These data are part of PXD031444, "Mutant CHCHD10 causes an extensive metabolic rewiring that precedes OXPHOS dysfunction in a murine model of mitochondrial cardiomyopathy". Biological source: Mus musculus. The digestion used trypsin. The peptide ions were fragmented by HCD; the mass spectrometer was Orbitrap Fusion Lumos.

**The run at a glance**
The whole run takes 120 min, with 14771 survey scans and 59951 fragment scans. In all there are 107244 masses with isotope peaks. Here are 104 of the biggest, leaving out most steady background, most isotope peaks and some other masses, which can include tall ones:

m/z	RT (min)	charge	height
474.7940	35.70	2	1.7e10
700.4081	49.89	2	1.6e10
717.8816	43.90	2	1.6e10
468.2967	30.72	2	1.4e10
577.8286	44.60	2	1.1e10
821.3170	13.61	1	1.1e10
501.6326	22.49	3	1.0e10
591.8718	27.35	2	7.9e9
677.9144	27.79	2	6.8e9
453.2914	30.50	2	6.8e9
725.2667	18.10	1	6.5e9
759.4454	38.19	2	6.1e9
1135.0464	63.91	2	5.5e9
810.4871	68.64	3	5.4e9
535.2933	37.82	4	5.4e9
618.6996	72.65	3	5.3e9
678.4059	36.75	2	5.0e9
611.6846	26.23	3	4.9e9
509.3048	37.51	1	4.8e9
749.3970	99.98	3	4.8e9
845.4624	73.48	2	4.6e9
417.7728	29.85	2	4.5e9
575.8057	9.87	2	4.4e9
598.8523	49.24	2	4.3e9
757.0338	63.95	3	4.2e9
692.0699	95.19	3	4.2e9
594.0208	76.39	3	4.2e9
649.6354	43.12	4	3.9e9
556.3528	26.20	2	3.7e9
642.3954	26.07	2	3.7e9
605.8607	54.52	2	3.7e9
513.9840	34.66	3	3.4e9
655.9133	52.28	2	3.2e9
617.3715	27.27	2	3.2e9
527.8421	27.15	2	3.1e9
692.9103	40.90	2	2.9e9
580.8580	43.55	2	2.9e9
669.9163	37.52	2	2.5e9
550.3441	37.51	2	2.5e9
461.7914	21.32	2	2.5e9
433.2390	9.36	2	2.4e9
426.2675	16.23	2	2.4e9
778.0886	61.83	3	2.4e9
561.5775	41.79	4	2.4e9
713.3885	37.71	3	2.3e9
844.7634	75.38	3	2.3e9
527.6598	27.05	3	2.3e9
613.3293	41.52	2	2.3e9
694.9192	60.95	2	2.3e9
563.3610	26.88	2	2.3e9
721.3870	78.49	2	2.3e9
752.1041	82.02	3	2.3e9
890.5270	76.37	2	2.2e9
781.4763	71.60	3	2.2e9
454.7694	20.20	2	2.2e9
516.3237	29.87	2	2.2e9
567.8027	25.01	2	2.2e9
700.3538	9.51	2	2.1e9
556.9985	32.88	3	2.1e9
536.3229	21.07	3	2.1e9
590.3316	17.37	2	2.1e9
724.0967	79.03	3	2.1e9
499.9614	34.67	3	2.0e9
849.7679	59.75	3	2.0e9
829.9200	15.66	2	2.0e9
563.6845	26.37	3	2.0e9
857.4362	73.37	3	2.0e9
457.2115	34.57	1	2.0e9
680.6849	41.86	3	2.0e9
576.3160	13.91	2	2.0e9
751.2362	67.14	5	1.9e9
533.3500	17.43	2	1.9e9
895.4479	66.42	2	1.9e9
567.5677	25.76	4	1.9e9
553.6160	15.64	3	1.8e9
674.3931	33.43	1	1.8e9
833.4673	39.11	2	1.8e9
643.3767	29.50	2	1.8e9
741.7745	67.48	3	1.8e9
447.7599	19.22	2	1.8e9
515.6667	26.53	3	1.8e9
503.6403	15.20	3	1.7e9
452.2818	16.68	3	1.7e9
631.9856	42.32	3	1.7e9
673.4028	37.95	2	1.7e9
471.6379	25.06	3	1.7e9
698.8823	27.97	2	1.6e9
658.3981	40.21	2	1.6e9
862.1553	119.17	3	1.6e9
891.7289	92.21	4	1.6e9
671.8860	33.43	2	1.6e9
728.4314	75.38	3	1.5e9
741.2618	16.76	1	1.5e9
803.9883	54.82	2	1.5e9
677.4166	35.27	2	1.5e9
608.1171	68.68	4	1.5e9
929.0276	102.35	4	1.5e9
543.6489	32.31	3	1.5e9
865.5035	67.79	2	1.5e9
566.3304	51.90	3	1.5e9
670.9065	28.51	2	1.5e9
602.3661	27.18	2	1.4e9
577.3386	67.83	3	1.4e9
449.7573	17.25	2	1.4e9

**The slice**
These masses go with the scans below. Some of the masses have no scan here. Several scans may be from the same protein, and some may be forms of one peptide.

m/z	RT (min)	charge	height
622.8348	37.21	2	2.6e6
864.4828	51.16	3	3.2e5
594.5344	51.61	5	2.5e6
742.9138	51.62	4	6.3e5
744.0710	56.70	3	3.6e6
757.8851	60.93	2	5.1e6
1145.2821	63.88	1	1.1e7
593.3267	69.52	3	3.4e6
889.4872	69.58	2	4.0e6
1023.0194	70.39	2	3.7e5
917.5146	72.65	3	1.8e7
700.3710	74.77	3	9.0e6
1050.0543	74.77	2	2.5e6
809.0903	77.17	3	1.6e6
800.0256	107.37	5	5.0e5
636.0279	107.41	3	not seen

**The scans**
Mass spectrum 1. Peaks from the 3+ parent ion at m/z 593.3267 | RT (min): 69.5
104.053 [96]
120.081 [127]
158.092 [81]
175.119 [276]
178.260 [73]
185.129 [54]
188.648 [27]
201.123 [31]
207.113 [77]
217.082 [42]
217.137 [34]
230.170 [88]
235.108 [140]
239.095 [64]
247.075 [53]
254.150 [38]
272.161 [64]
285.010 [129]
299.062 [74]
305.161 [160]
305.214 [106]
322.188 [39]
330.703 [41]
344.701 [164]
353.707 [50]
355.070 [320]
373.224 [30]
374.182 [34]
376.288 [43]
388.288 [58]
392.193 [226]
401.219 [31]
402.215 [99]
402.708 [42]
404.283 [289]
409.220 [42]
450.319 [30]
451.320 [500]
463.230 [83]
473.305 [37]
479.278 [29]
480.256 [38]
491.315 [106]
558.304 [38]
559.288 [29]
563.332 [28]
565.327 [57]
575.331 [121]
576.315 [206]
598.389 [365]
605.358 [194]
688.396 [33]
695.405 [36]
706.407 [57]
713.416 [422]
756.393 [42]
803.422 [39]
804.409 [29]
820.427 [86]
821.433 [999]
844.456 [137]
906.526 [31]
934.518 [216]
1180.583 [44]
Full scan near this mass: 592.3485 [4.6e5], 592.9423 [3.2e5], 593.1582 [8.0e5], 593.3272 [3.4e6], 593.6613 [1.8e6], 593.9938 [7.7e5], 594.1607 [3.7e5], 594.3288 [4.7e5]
Peak identities:
y1	451.320
y2	598.389
y3	713.416
y4	844.456
y5++	479.278
b1	404.283
b2	491.315
b3	605.358
b4	706.407
b5	821.433
b6	934.518
b8	1180.583
y3-H2O	695.405
b2-H2O	473.305
b4-H2O	688.396
b5-H2O	803.422
b5-NH3	804.409
a1	376.288
a6	906.526
internal-TD	217.082
internal-MD	247.075
imm M	104.053
imm F	120.081
whole tag	305.214
Peptide: [TMTpro]-VSNTDLMDFK[TMTpro] (0.99)

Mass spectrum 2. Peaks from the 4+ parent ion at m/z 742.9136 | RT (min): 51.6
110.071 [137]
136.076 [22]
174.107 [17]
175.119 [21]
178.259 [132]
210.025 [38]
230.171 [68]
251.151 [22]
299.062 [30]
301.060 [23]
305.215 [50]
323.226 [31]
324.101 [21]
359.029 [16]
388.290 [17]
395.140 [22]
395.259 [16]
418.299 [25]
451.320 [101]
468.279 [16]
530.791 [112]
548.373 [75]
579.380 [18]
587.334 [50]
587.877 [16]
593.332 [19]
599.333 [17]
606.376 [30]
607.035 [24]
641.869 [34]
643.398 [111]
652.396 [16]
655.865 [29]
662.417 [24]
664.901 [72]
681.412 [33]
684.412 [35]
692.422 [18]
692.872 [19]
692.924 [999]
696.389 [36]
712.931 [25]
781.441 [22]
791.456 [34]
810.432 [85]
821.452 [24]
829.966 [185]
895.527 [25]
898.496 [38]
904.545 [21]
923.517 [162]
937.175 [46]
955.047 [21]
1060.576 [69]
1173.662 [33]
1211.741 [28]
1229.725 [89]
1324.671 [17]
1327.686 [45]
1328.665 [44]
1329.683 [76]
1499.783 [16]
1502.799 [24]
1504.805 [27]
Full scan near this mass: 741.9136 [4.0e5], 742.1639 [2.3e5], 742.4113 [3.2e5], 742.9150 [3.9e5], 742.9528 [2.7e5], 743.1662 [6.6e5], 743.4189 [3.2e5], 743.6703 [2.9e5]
Peak identities:
y1	451.320
y2	579.380
y4++	587.877
y5++	652.396
y7++	781.441
y8++	829.966
y9++	898.496
y9+++	599.333
y10++	955.047
b1	468.279
b3	696.389
b4	810.432
b5	923.517
b6	1060.576
b6++	530.791
b7	1173.662
b7++	587.334
b8++	655.865
y5-H2O++	643.398
y8-NH3++	821.452
a5	895.527
imm H	110.071
imm Y	136.076
whole tag	305.215
Peptide: [TMTpro]-YLDNIHLHPEEEK[TMTpro]YQK[TMTpro] (0.99)

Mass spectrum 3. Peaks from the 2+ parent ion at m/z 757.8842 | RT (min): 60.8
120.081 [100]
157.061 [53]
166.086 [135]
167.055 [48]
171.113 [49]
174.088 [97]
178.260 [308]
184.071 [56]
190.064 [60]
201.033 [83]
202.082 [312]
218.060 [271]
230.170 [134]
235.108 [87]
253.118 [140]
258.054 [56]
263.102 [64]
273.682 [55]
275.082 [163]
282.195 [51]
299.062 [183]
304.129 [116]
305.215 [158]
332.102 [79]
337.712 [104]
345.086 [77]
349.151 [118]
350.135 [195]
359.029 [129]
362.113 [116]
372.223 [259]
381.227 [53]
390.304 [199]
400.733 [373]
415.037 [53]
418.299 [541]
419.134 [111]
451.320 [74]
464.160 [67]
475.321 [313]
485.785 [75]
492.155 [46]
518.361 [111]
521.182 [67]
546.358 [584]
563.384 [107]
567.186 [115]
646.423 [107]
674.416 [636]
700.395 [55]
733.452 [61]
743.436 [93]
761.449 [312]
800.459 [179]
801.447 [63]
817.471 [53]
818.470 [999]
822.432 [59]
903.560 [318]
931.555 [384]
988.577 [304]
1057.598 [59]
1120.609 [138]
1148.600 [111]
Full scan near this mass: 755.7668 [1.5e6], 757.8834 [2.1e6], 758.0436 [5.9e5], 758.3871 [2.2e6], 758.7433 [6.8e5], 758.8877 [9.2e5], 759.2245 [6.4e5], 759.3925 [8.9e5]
Peak identities:
y1	166.086
y2	253.118
b1	418.299
b2	475.321
b3	546.358
b4	674.416
b5	761.449
b6	818.470
b7	931.555
b8	988.577
b9	1148.600
y2-H2O	235.108
y3-H2O	349.151
y3-NH3	350.135
y5-NH3	567.186
b5-H2O	743.436
b6-H2O	800.459
b6-NH3	801.447
a1	390.304
a3	518.361
a4	646.423
a5	733.452
a7	903.560
a9	1120.609
internal-GL	171.113
internal-NS-CO	174.088
internal-NS-H2O	184.071
internal-GC[Carbamidomethyl]-CO	190.064
internal-NS	202.082
internal-GC[Carbamidomethyl]	218.060
internal-C[Carbamidomethyl]N	275.082
internal-GC[Carbamidomethyl]N	332.102
internal-C[Carbamidomethyl]NS	362.113
internal-GC[Carbamidomethyl]NS	419.134
imm F	120.081
whole tag	305.215
Peptide: [TMTpro]-IGAQSGLGC[Carbamidomethyl]NSF (0.99)

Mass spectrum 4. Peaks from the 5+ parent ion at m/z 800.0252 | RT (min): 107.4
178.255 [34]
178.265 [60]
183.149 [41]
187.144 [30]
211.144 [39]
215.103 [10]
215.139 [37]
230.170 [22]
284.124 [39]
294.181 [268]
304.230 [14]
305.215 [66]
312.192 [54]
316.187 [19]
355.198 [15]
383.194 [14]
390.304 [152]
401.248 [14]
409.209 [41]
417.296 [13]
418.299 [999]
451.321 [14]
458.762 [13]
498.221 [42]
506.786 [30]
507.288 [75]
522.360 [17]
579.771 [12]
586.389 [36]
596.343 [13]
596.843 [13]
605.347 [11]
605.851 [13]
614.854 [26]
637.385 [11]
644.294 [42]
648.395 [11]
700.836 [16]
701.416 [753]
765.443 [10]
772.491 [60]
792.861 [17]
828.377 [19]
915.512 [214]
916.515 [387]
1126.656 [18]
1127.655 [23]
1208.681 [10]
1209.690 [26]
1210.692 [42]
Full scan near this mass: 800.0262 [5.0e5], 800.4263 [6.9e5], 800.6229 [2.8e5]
Peak identities:
y1	451.321
y2	522.360
y3	637.385
y4	765.443
b8++	579.771
b9++	644.294
b10++	700.836
b12-H2O++	792.861
b13-H2O++	828.377
whole tag	305.215
Peptide: [TMTpro]-AHEAC[Carbamidomethyl]GPMEIDSALNTVQTLK[TMTpro]NELQDAK[TMTpro] (0.90)

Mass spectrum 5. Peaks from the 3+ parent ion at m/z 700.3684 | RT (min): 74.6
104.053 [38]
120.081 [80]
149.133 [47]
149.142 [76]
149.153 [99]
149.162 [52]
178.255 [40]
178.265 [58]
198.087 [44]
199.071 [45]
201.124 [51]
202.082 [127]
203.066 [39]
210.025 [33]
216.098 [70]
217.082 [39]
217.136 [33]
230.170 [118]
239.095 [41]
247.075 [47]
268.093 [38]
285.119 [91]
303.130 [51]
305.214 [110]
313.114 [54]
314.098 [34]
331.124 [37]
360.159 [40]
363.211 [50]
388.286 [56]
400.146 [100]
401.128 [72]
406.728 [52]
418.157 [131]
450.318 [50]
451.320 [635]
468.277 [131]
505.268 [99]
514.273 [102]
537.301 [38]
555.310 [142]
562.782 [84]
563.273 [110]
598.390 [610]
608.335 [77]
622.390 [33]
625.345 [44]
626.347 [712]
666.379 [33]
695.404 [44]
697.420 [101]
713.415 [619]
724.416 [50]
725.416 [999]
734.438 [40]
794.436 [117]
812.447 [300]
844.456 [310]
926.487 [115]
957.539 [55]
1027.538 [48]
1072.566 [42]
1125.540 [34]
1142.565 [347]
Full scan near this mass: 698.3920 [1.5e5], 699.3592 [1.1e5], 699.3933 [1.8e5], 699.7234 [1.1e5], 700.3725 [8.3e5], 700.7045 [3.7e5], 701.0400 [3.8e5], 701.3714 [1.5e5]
Relative to scan 1, this peptide measures about 321.13 Da heavier. Recurring here: scan 1's y1, y2, y3 and y4. Moved by the same mass: scan 1's b1 to 725.416 (b4 here), b2 to 812.447 (b5 here), b3 to 926.487 (b6 here), b4 to 1027.538 (b7 here), b5 to 1142.565 (b8 here).
Peak identities:
y1	451.320
y2	598.390
y3	713.415
y4	844.456
y5	957.539
y6	1072.566
b1	468.277
b2	555.310
b3	626.347
b4	725.416
b5	812.447
b6	926.487
b7	1027.538
b8	1142.565
y3-H2O	695.404
b2-H2O	537.301
b3-H2O	608.335
b5-H2O	794.436
b8-NH3	1125.540
a4	697.420
internal-NT-H2O	198.087
internal-TD-H2O	199.071
internal-SN	202.082
internal-NT	216.098
internal-TD	217.082
internal-MD	247.075
internal-SNT-H2O	285.119
internal-SNT	303.130
internal-NTD-H2O	313.114
internal-NTD	331.124
internal-DLM	360.159
internal-SNTD	418.157
imm M	104.053
imm F	120.081
whole tag	305.214
Peptide: [TMTpro]-YSAVSNTDLMDFK[TMTpro] (0.99)

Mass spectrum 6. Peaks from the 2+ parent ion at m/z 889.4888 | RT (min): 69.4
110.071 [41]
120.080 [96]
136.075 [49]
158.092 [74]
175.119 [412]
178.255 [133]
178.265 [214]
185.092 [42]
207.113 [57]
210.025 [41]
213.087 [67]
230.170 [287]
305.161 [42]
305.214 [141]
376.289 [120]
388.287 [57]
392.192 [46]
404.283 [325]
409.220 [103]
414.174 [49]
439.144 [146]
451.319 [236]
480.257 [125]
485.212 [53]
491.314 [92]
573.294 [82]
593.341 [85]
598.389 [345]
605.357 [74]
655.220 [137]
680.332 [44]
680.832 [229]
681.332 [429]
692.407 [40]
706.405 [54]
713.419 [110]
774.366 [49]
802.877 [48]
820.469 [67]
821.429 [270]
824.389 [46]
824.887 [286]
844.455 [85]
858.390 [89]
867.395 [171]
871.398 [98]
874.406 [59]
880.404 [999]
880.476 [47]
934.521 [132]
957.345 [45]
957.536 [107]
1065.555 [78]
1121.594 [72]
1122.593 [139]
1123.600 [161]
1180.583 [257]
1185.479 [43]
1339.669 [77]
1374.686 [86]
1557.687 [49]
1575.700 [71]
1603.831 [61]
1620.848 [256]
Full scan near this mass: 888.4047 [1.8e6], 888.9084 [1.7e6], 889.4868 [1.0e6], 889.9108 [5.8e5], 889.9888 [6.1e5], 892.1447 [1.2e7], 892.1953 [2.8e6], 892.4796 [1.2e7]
The same neutral mass as scan 1, at another charge and at about the same time. Shared peaks include scan 1's b4, b5, b6, b8, y1, y2, y3 and y4.
Peak identities:
y1	451.319
y2	598.389
y3	713.419
y4	844.455
y5	957.536
y9	1374.686
b1	404.283
b2	491.314
b3	605.357
b4	706.405
b5	821.429
b6	934.521
b7	1065.555
b8	1180.583
a1	376.289
precursor-H2O++	880.476
imm F	120.080
whole tag	305.214
Peptide: [TMTpro]-VSNTDLMDFK[TMTpro] (0.99)

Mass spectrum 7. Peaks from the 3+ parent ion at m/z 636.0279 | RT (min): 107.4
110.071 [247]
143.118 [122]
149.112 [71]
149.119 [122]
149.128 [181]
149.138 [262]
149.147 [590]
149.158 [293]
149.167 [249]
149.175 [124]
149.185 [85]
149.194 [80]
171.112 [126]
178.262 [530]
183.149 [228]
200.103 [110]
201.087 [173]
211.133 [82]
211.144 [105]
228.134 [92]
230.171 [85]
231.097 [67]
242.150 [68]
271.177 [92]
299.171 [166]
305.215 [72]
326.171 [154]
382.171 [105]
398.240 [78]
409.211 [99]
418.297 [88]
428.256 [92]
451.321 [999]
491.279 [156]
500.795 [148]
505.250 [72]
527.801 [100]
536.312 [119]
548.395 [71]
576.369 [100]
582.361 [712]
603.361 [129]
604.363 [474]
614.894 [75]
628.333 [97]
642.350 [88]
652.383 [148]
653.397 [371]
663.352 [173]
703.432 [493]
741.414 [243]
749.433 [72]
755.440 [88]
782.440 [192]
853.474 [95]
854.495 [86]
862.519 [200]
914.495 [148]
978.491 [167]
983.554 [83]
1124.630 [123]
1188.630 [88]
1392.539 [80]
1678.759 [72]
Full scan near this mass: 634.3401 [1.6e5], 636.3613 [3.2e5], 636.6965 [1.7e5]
Peak identities:
y1	451.321
y2	582.361
y3	653.397
y4	782.440
y5	853.474
b2	171.112
b3	228.134
b4	299.171
b5	398.240
b7	628.333
b8	741.414
b9	854.495
b12	1124.630
a2	143.118
a4	271.177
internal-AGA	200.103
whole tag	305.215
Peptide: VAGAVTELIQAAEAMK[TMTpro] (0.99)

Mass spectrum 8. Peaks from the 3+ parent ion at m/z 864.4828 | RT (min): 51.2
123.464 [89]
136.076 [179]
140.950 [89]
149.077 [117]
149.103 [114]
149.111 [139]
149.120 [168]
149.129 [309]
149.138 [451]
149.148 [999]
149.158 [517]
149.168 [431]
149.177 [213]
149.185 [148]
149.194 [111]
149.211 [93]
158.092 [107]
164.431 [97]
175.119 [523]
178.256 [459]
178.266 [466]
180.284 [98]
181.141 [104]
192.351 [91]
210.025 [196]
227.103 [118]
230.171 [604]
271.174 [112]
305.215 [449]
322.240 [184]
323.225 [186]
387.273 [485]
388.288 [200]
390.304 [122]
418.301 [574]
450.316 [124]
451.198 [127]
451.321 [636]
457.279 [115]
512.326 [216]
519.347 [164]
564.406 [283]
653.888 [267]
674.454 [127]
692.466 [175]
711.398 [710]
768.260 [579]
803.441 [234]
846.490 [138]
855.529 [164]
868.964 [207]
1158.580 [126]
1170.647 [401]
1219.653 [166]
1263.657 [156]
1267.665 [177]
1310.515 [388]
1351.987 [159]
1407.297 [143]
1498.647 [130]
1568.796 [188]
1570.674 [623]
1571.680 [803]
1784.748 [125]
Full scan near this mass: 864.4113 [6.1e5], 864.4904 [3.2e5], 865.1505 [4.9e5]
Peak identities:
y1	451.321
y2	564.406
y3	692.466
y4	855.529
y7	1170.647
y11	1568.796
b5++	512.326
b8++	653.888
b9++	711.398
b11++	803.441
b12++	868.964
y3-H2O	674.454
y8-H2O	1267.665
imm Y	136.076
whole tag	305.215
Peptide: [TMTpro]-GAASK[TMTpro]PADDPSMYQLK[TMTpro] (0.99)

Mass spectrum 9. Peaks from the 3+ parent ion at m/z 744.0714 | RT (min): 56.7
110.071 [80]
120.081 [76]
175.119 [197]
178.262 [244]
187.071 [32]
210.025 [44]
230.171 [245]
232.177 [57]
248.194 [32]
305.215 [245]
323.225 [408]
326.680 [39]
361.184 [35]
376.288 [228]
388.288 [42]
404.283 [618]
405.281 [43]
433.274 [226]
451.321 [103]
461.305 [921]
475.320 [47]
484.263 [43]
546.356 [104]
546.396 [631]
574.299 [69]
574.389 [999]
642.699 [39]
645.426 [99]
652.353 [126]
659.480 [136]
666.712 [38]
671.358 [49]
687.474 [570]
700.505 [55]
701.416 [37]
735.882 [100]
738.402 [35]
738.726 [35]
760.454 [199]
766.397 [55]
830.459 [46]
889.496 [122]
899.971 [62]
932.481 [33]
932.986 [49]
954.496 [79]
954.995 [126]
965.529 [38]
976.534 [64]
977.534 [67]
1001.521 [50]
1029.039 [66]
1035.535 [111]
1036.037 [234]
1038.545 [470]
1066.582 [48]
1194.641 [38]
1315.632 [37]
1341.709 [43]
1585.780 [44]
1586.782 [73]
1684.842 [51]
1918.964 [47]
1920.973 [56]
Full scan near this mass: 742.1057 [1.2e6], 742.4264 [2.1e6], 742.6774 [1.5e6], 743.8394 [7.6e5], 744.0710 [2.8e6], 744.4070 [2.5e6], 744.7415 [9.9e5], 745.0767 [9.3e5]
Peak identities: none
Peptide: not identified

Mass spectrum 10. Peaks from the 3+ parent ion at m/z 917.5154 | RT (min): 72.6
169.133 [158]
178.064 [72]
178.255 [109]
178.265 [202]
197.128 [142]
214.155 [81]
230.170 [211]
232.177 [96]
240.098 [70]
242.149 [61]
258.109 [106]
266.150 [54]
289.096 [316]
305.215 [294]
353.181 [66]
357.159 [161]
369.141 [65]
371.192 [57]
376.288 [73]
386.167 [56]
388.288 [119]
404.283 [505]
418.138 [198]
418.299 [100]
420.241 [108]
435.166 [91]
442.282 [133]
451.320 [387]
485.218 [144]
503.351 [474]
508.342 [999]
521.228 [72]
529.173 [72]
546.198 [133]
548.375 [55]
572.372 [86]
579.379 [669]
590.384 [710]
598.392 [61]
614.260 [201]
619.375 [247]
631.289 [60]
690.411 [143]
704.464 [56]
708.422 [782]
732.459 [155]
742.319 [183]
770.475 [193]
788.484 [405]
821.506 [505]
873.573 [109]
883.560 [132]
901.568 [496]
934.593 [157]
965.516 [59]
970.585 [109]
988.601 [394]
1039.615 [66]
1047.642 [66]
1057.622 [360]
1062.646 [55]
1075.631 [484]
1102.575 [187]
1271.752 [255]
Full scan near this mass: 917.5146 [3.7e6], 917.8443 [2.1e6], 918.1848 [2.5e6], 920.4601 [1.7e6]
Peak identities:
y1	451.320
y2	508.342
y3	579.379
y4	708.422
y5	821.506
y6	934.593
y7	1062.646
b1	404.283
b2	503.351
b3	590.384
b5	788.484
b6	901.568
b7	988.601
b8	1075.631
b10	1271.752
y4-H2O	690.411
b3-H2O	572.372
b5-H2O	770.475
b6-H2O	883.560
b7-H2O	970.585
b8-H2O	1057.622
a1	376.288
a6	873.573
a8	1047.642
internal-PV-CO	169.133
internal-PV	197.128
internal-QL-CO	214.155
internal-QE-H2O	240.098
internal-QL	242.149
internal-QE	258.109
internal-C[Carbamidomethyl]Q	289.096
internal-EQL-H2O	353.181
internal-PVC[Carbamidomethyl]	357.159
internal-EQL	371.192
internal-QEQ	386.167
internal-C[Carbamidomethyl]QE	418.138
internal-PVC[Carbamidomethyl]Q	485.218
internal-C[Carbamidomethyl]QEQ	546.198
internal-PVC[Carbamidomethyl]QE	614.260
internal-PVC[Carbamidomethyl]QEQ	742.319
whole tag	305.215
Peptide: [TMTpro]-VVSPTISSPVC[Carbamidomethyl]QEQLIEAGK[TMTpro] (0.99)

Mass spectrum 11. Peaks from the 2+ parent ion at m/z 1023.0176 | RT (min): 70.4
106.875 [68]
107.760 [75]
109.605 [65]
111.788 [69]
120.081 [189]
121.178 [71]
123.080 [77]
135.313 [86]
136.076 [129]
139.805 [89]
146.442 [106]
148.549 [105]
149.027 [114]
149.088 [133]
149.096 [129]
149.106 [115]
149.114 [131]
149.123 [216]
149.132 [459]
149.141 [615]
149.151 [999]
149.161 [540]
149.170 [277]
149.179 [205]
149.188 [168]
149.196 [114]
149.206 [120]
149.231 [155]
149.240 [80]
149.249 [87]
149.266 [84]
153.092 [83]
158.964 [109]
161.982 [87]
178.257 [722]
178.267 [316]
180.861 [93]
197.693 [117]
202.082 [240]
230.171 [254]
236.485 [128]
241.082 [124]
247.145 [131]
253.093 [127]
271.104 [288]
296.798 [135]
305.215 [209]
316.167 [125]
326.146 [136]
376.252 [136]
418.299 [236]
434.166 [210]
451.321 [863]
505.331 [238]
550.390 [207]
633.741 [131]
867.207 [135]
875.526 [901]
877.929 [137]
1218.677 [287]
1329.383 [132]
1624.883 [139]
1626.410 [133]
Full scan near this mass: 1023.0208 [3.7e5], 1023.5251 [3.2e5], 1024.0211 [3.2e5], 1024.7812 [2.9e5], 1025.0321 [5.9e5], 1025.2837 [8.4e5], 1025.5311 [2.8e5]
Peak identities: none
Peptide: unknown

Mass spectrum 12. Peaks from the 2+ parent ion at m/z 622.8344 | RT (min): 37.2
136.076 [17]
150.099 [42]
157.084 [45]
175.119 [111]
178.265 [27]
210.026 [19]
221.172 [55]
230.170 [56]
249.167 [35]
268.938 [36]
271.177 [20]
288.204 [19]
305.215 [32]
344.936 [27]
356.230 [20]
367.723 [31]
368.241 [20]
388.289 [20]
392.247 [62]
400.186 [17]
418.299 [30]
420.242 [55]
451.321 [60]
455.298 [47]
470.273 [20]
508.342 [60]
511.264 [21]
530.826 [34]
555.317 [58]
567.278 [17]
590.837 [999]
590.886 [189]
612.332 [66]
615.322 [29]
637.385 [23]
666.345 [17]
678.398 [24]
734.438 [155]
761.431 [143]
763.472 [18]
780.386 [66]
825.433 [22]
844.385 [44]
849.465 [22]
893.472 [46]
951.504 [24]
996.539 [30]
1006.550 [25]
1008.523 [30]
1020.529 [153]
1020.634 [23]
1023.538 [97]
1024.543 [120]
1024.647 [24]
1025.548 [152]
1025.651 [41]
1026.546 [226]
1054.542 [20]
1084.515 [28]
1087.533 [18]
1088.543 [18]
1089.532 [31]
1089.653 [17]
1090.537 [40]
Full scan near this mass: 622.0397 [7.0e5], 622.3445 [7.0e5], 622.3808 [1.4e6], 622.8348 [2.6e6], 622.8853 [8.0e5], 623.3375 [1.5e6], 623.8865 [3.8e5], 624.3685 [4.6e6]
Peak identities:
y1	175.119
y2	288.204
y5	678.398
y6	825.433
b1	420.242
b2	567.278
b3	666.345
y2-NH3	271.177
y6-CH4SO	761.431
b5-CH4SO	893.472
b6-CH4SO	1006.550
a1	392.247
precursor-CH4SO++	590.837
imm Y	136.076
whole tag	305.215
Peptide: [TMTpro]-DM[Oxidation]VQYLR (0.45) / [TMTpro]-DM[Oxidation]YNIIR (0.15)
The evidence is split between these peptides.

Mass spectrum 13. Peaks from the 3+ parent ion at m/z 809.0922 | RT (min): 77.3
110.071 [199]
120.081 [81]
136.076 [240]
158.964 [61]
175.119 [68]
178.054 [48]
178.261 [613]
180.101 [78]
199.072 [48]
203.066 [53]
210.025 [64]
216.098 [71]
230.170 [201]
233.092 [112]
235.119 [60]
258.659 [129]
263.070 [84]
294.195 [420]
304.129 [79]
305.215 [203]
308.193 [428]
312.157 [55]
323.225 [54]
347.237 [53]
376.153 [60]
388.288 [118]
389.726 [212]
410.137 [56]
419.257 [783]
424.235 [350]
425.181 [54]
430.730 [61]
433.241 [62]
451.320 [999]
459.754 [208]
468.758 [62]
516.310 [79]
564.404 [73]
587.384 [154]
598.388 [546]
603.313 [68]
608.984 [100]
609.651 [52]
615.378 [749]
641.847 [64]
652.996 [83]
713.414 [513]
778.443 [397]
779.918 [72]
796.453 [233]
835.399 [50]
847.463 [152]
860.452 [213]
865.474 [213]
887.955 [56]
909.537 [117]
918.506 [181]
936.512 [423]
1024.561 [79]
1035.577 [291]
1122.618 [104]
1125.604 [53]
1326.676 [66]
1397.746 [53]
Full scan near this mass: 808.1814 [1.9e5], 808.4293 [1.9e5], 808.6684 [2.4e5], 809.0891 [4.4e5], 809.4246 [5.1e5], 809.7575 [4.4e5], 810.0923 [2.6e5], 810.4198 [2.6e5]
Compared with scan 5, the neutral mass is about 326.17 Da heavier. Shared peaks include scan 5's y1, y2 and y3.
Peak identities:
y1	451.320
y2	598.388
y3	713.414
y4	860.452
y4++	430.730
b1	419.257
b2	516.310
b3	615.378
b4	778.443
b5	865.474
b6	936.512
b7	1035.577
b8	1122.618
y4-CH4SO	796.453
y5-CH4SO	909.537
y6-CH4SO	1024.561
y7-CH4SO	1125.604
b5-H2O	847.463
b6-H2O	918.506
a3	587.384
internal-NT	216.098
internal-M[Oxidation]D	263.070
internal-DLM[Oxidation]	376.153
internal-M[Oxidation]DF	410.137
imm F	120.081
imm Y	136.076
whole tag	305.215
Peptide: [TMTpro]-NPVYSAVSNTDLM[Oxidation]DFK[TMTpro] (0.99)

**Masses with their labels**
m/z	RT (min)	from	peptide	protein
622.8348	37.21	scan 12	[TMTpro]-DM[Oxidation]VQYLR (only a guess)	Iah1, if the peptide is right
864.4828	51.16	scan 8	[TMTpro]-GAASK[TMTpro]PADDPSMYQLK[TMTpro]	Tln2
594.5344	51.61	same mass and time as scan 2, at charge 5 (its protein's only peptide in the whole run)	[TMTpro]-YLDNIHLHPEEEK[TMTpro]YQK[TMTpro]	Ubxn6 (rests on one peptide)
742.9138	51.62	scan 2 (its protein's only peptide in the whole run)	[TMTpro]-YLDNIHLHPEEEK[TMTpro]YQK[TMTpro]	Ubxn6 (rests on one peptide)
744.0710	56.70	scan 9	unlabelled	-
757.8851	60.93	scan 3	[TMTpro]-IGAQSGLGC[Carbamidomethyl]NSF	Nppa
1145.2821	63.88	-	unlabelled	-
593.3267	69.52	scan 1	[TMTpro]-VSNTDLMDFK[TMTpro]	Nppa
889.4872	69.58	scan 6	[TMTpro]-VSNTDLMDFK[TMTpro]	Nppa
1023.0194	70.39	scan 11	unlabelled	-
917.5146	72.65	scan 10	[TMTpro]-VVSPTISSPVC[Carbamidomethyl]QEQLIEAGK[TMTpro]	Tln2
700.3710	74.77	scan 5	[TMTpro]-YSAVSNTDLMDFK[TMTpro]	Nppa
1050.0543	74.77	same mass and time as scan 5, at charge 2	[TMTpro]-YSAVSNTDLMDFK[TMTpro]	Nppa
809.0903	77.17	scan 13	[TMTpro]-NPVYSAVSNTDLM[Oxidation]DFK[TMTpro]	Nppa
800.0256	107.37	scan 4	[TMTpro]-AHEAC[Carbamidomethyl]GPMEIDSALNTVQTLK[TMTpro]NELQDAK[TMTpro]	Tln2
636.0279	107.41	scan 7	VAGAVTELIQAAEAMK[TMTpro]	Tln2

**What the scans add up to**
- Scans 1, 3, 5, 6 and 13: 4 peptides of Natriuretic peptides A (Nppa, P05125). These scans cover residues 25-40 and 137-148 of its 152 residues.
- Scans 4, 7, 8 and 10: 4 peptides of Talin-2 (Tln2, Q71LX4). These scans cover residues 726-745, 1044-1071, 2012-2027 and 2188-2203 of its 2375 residues.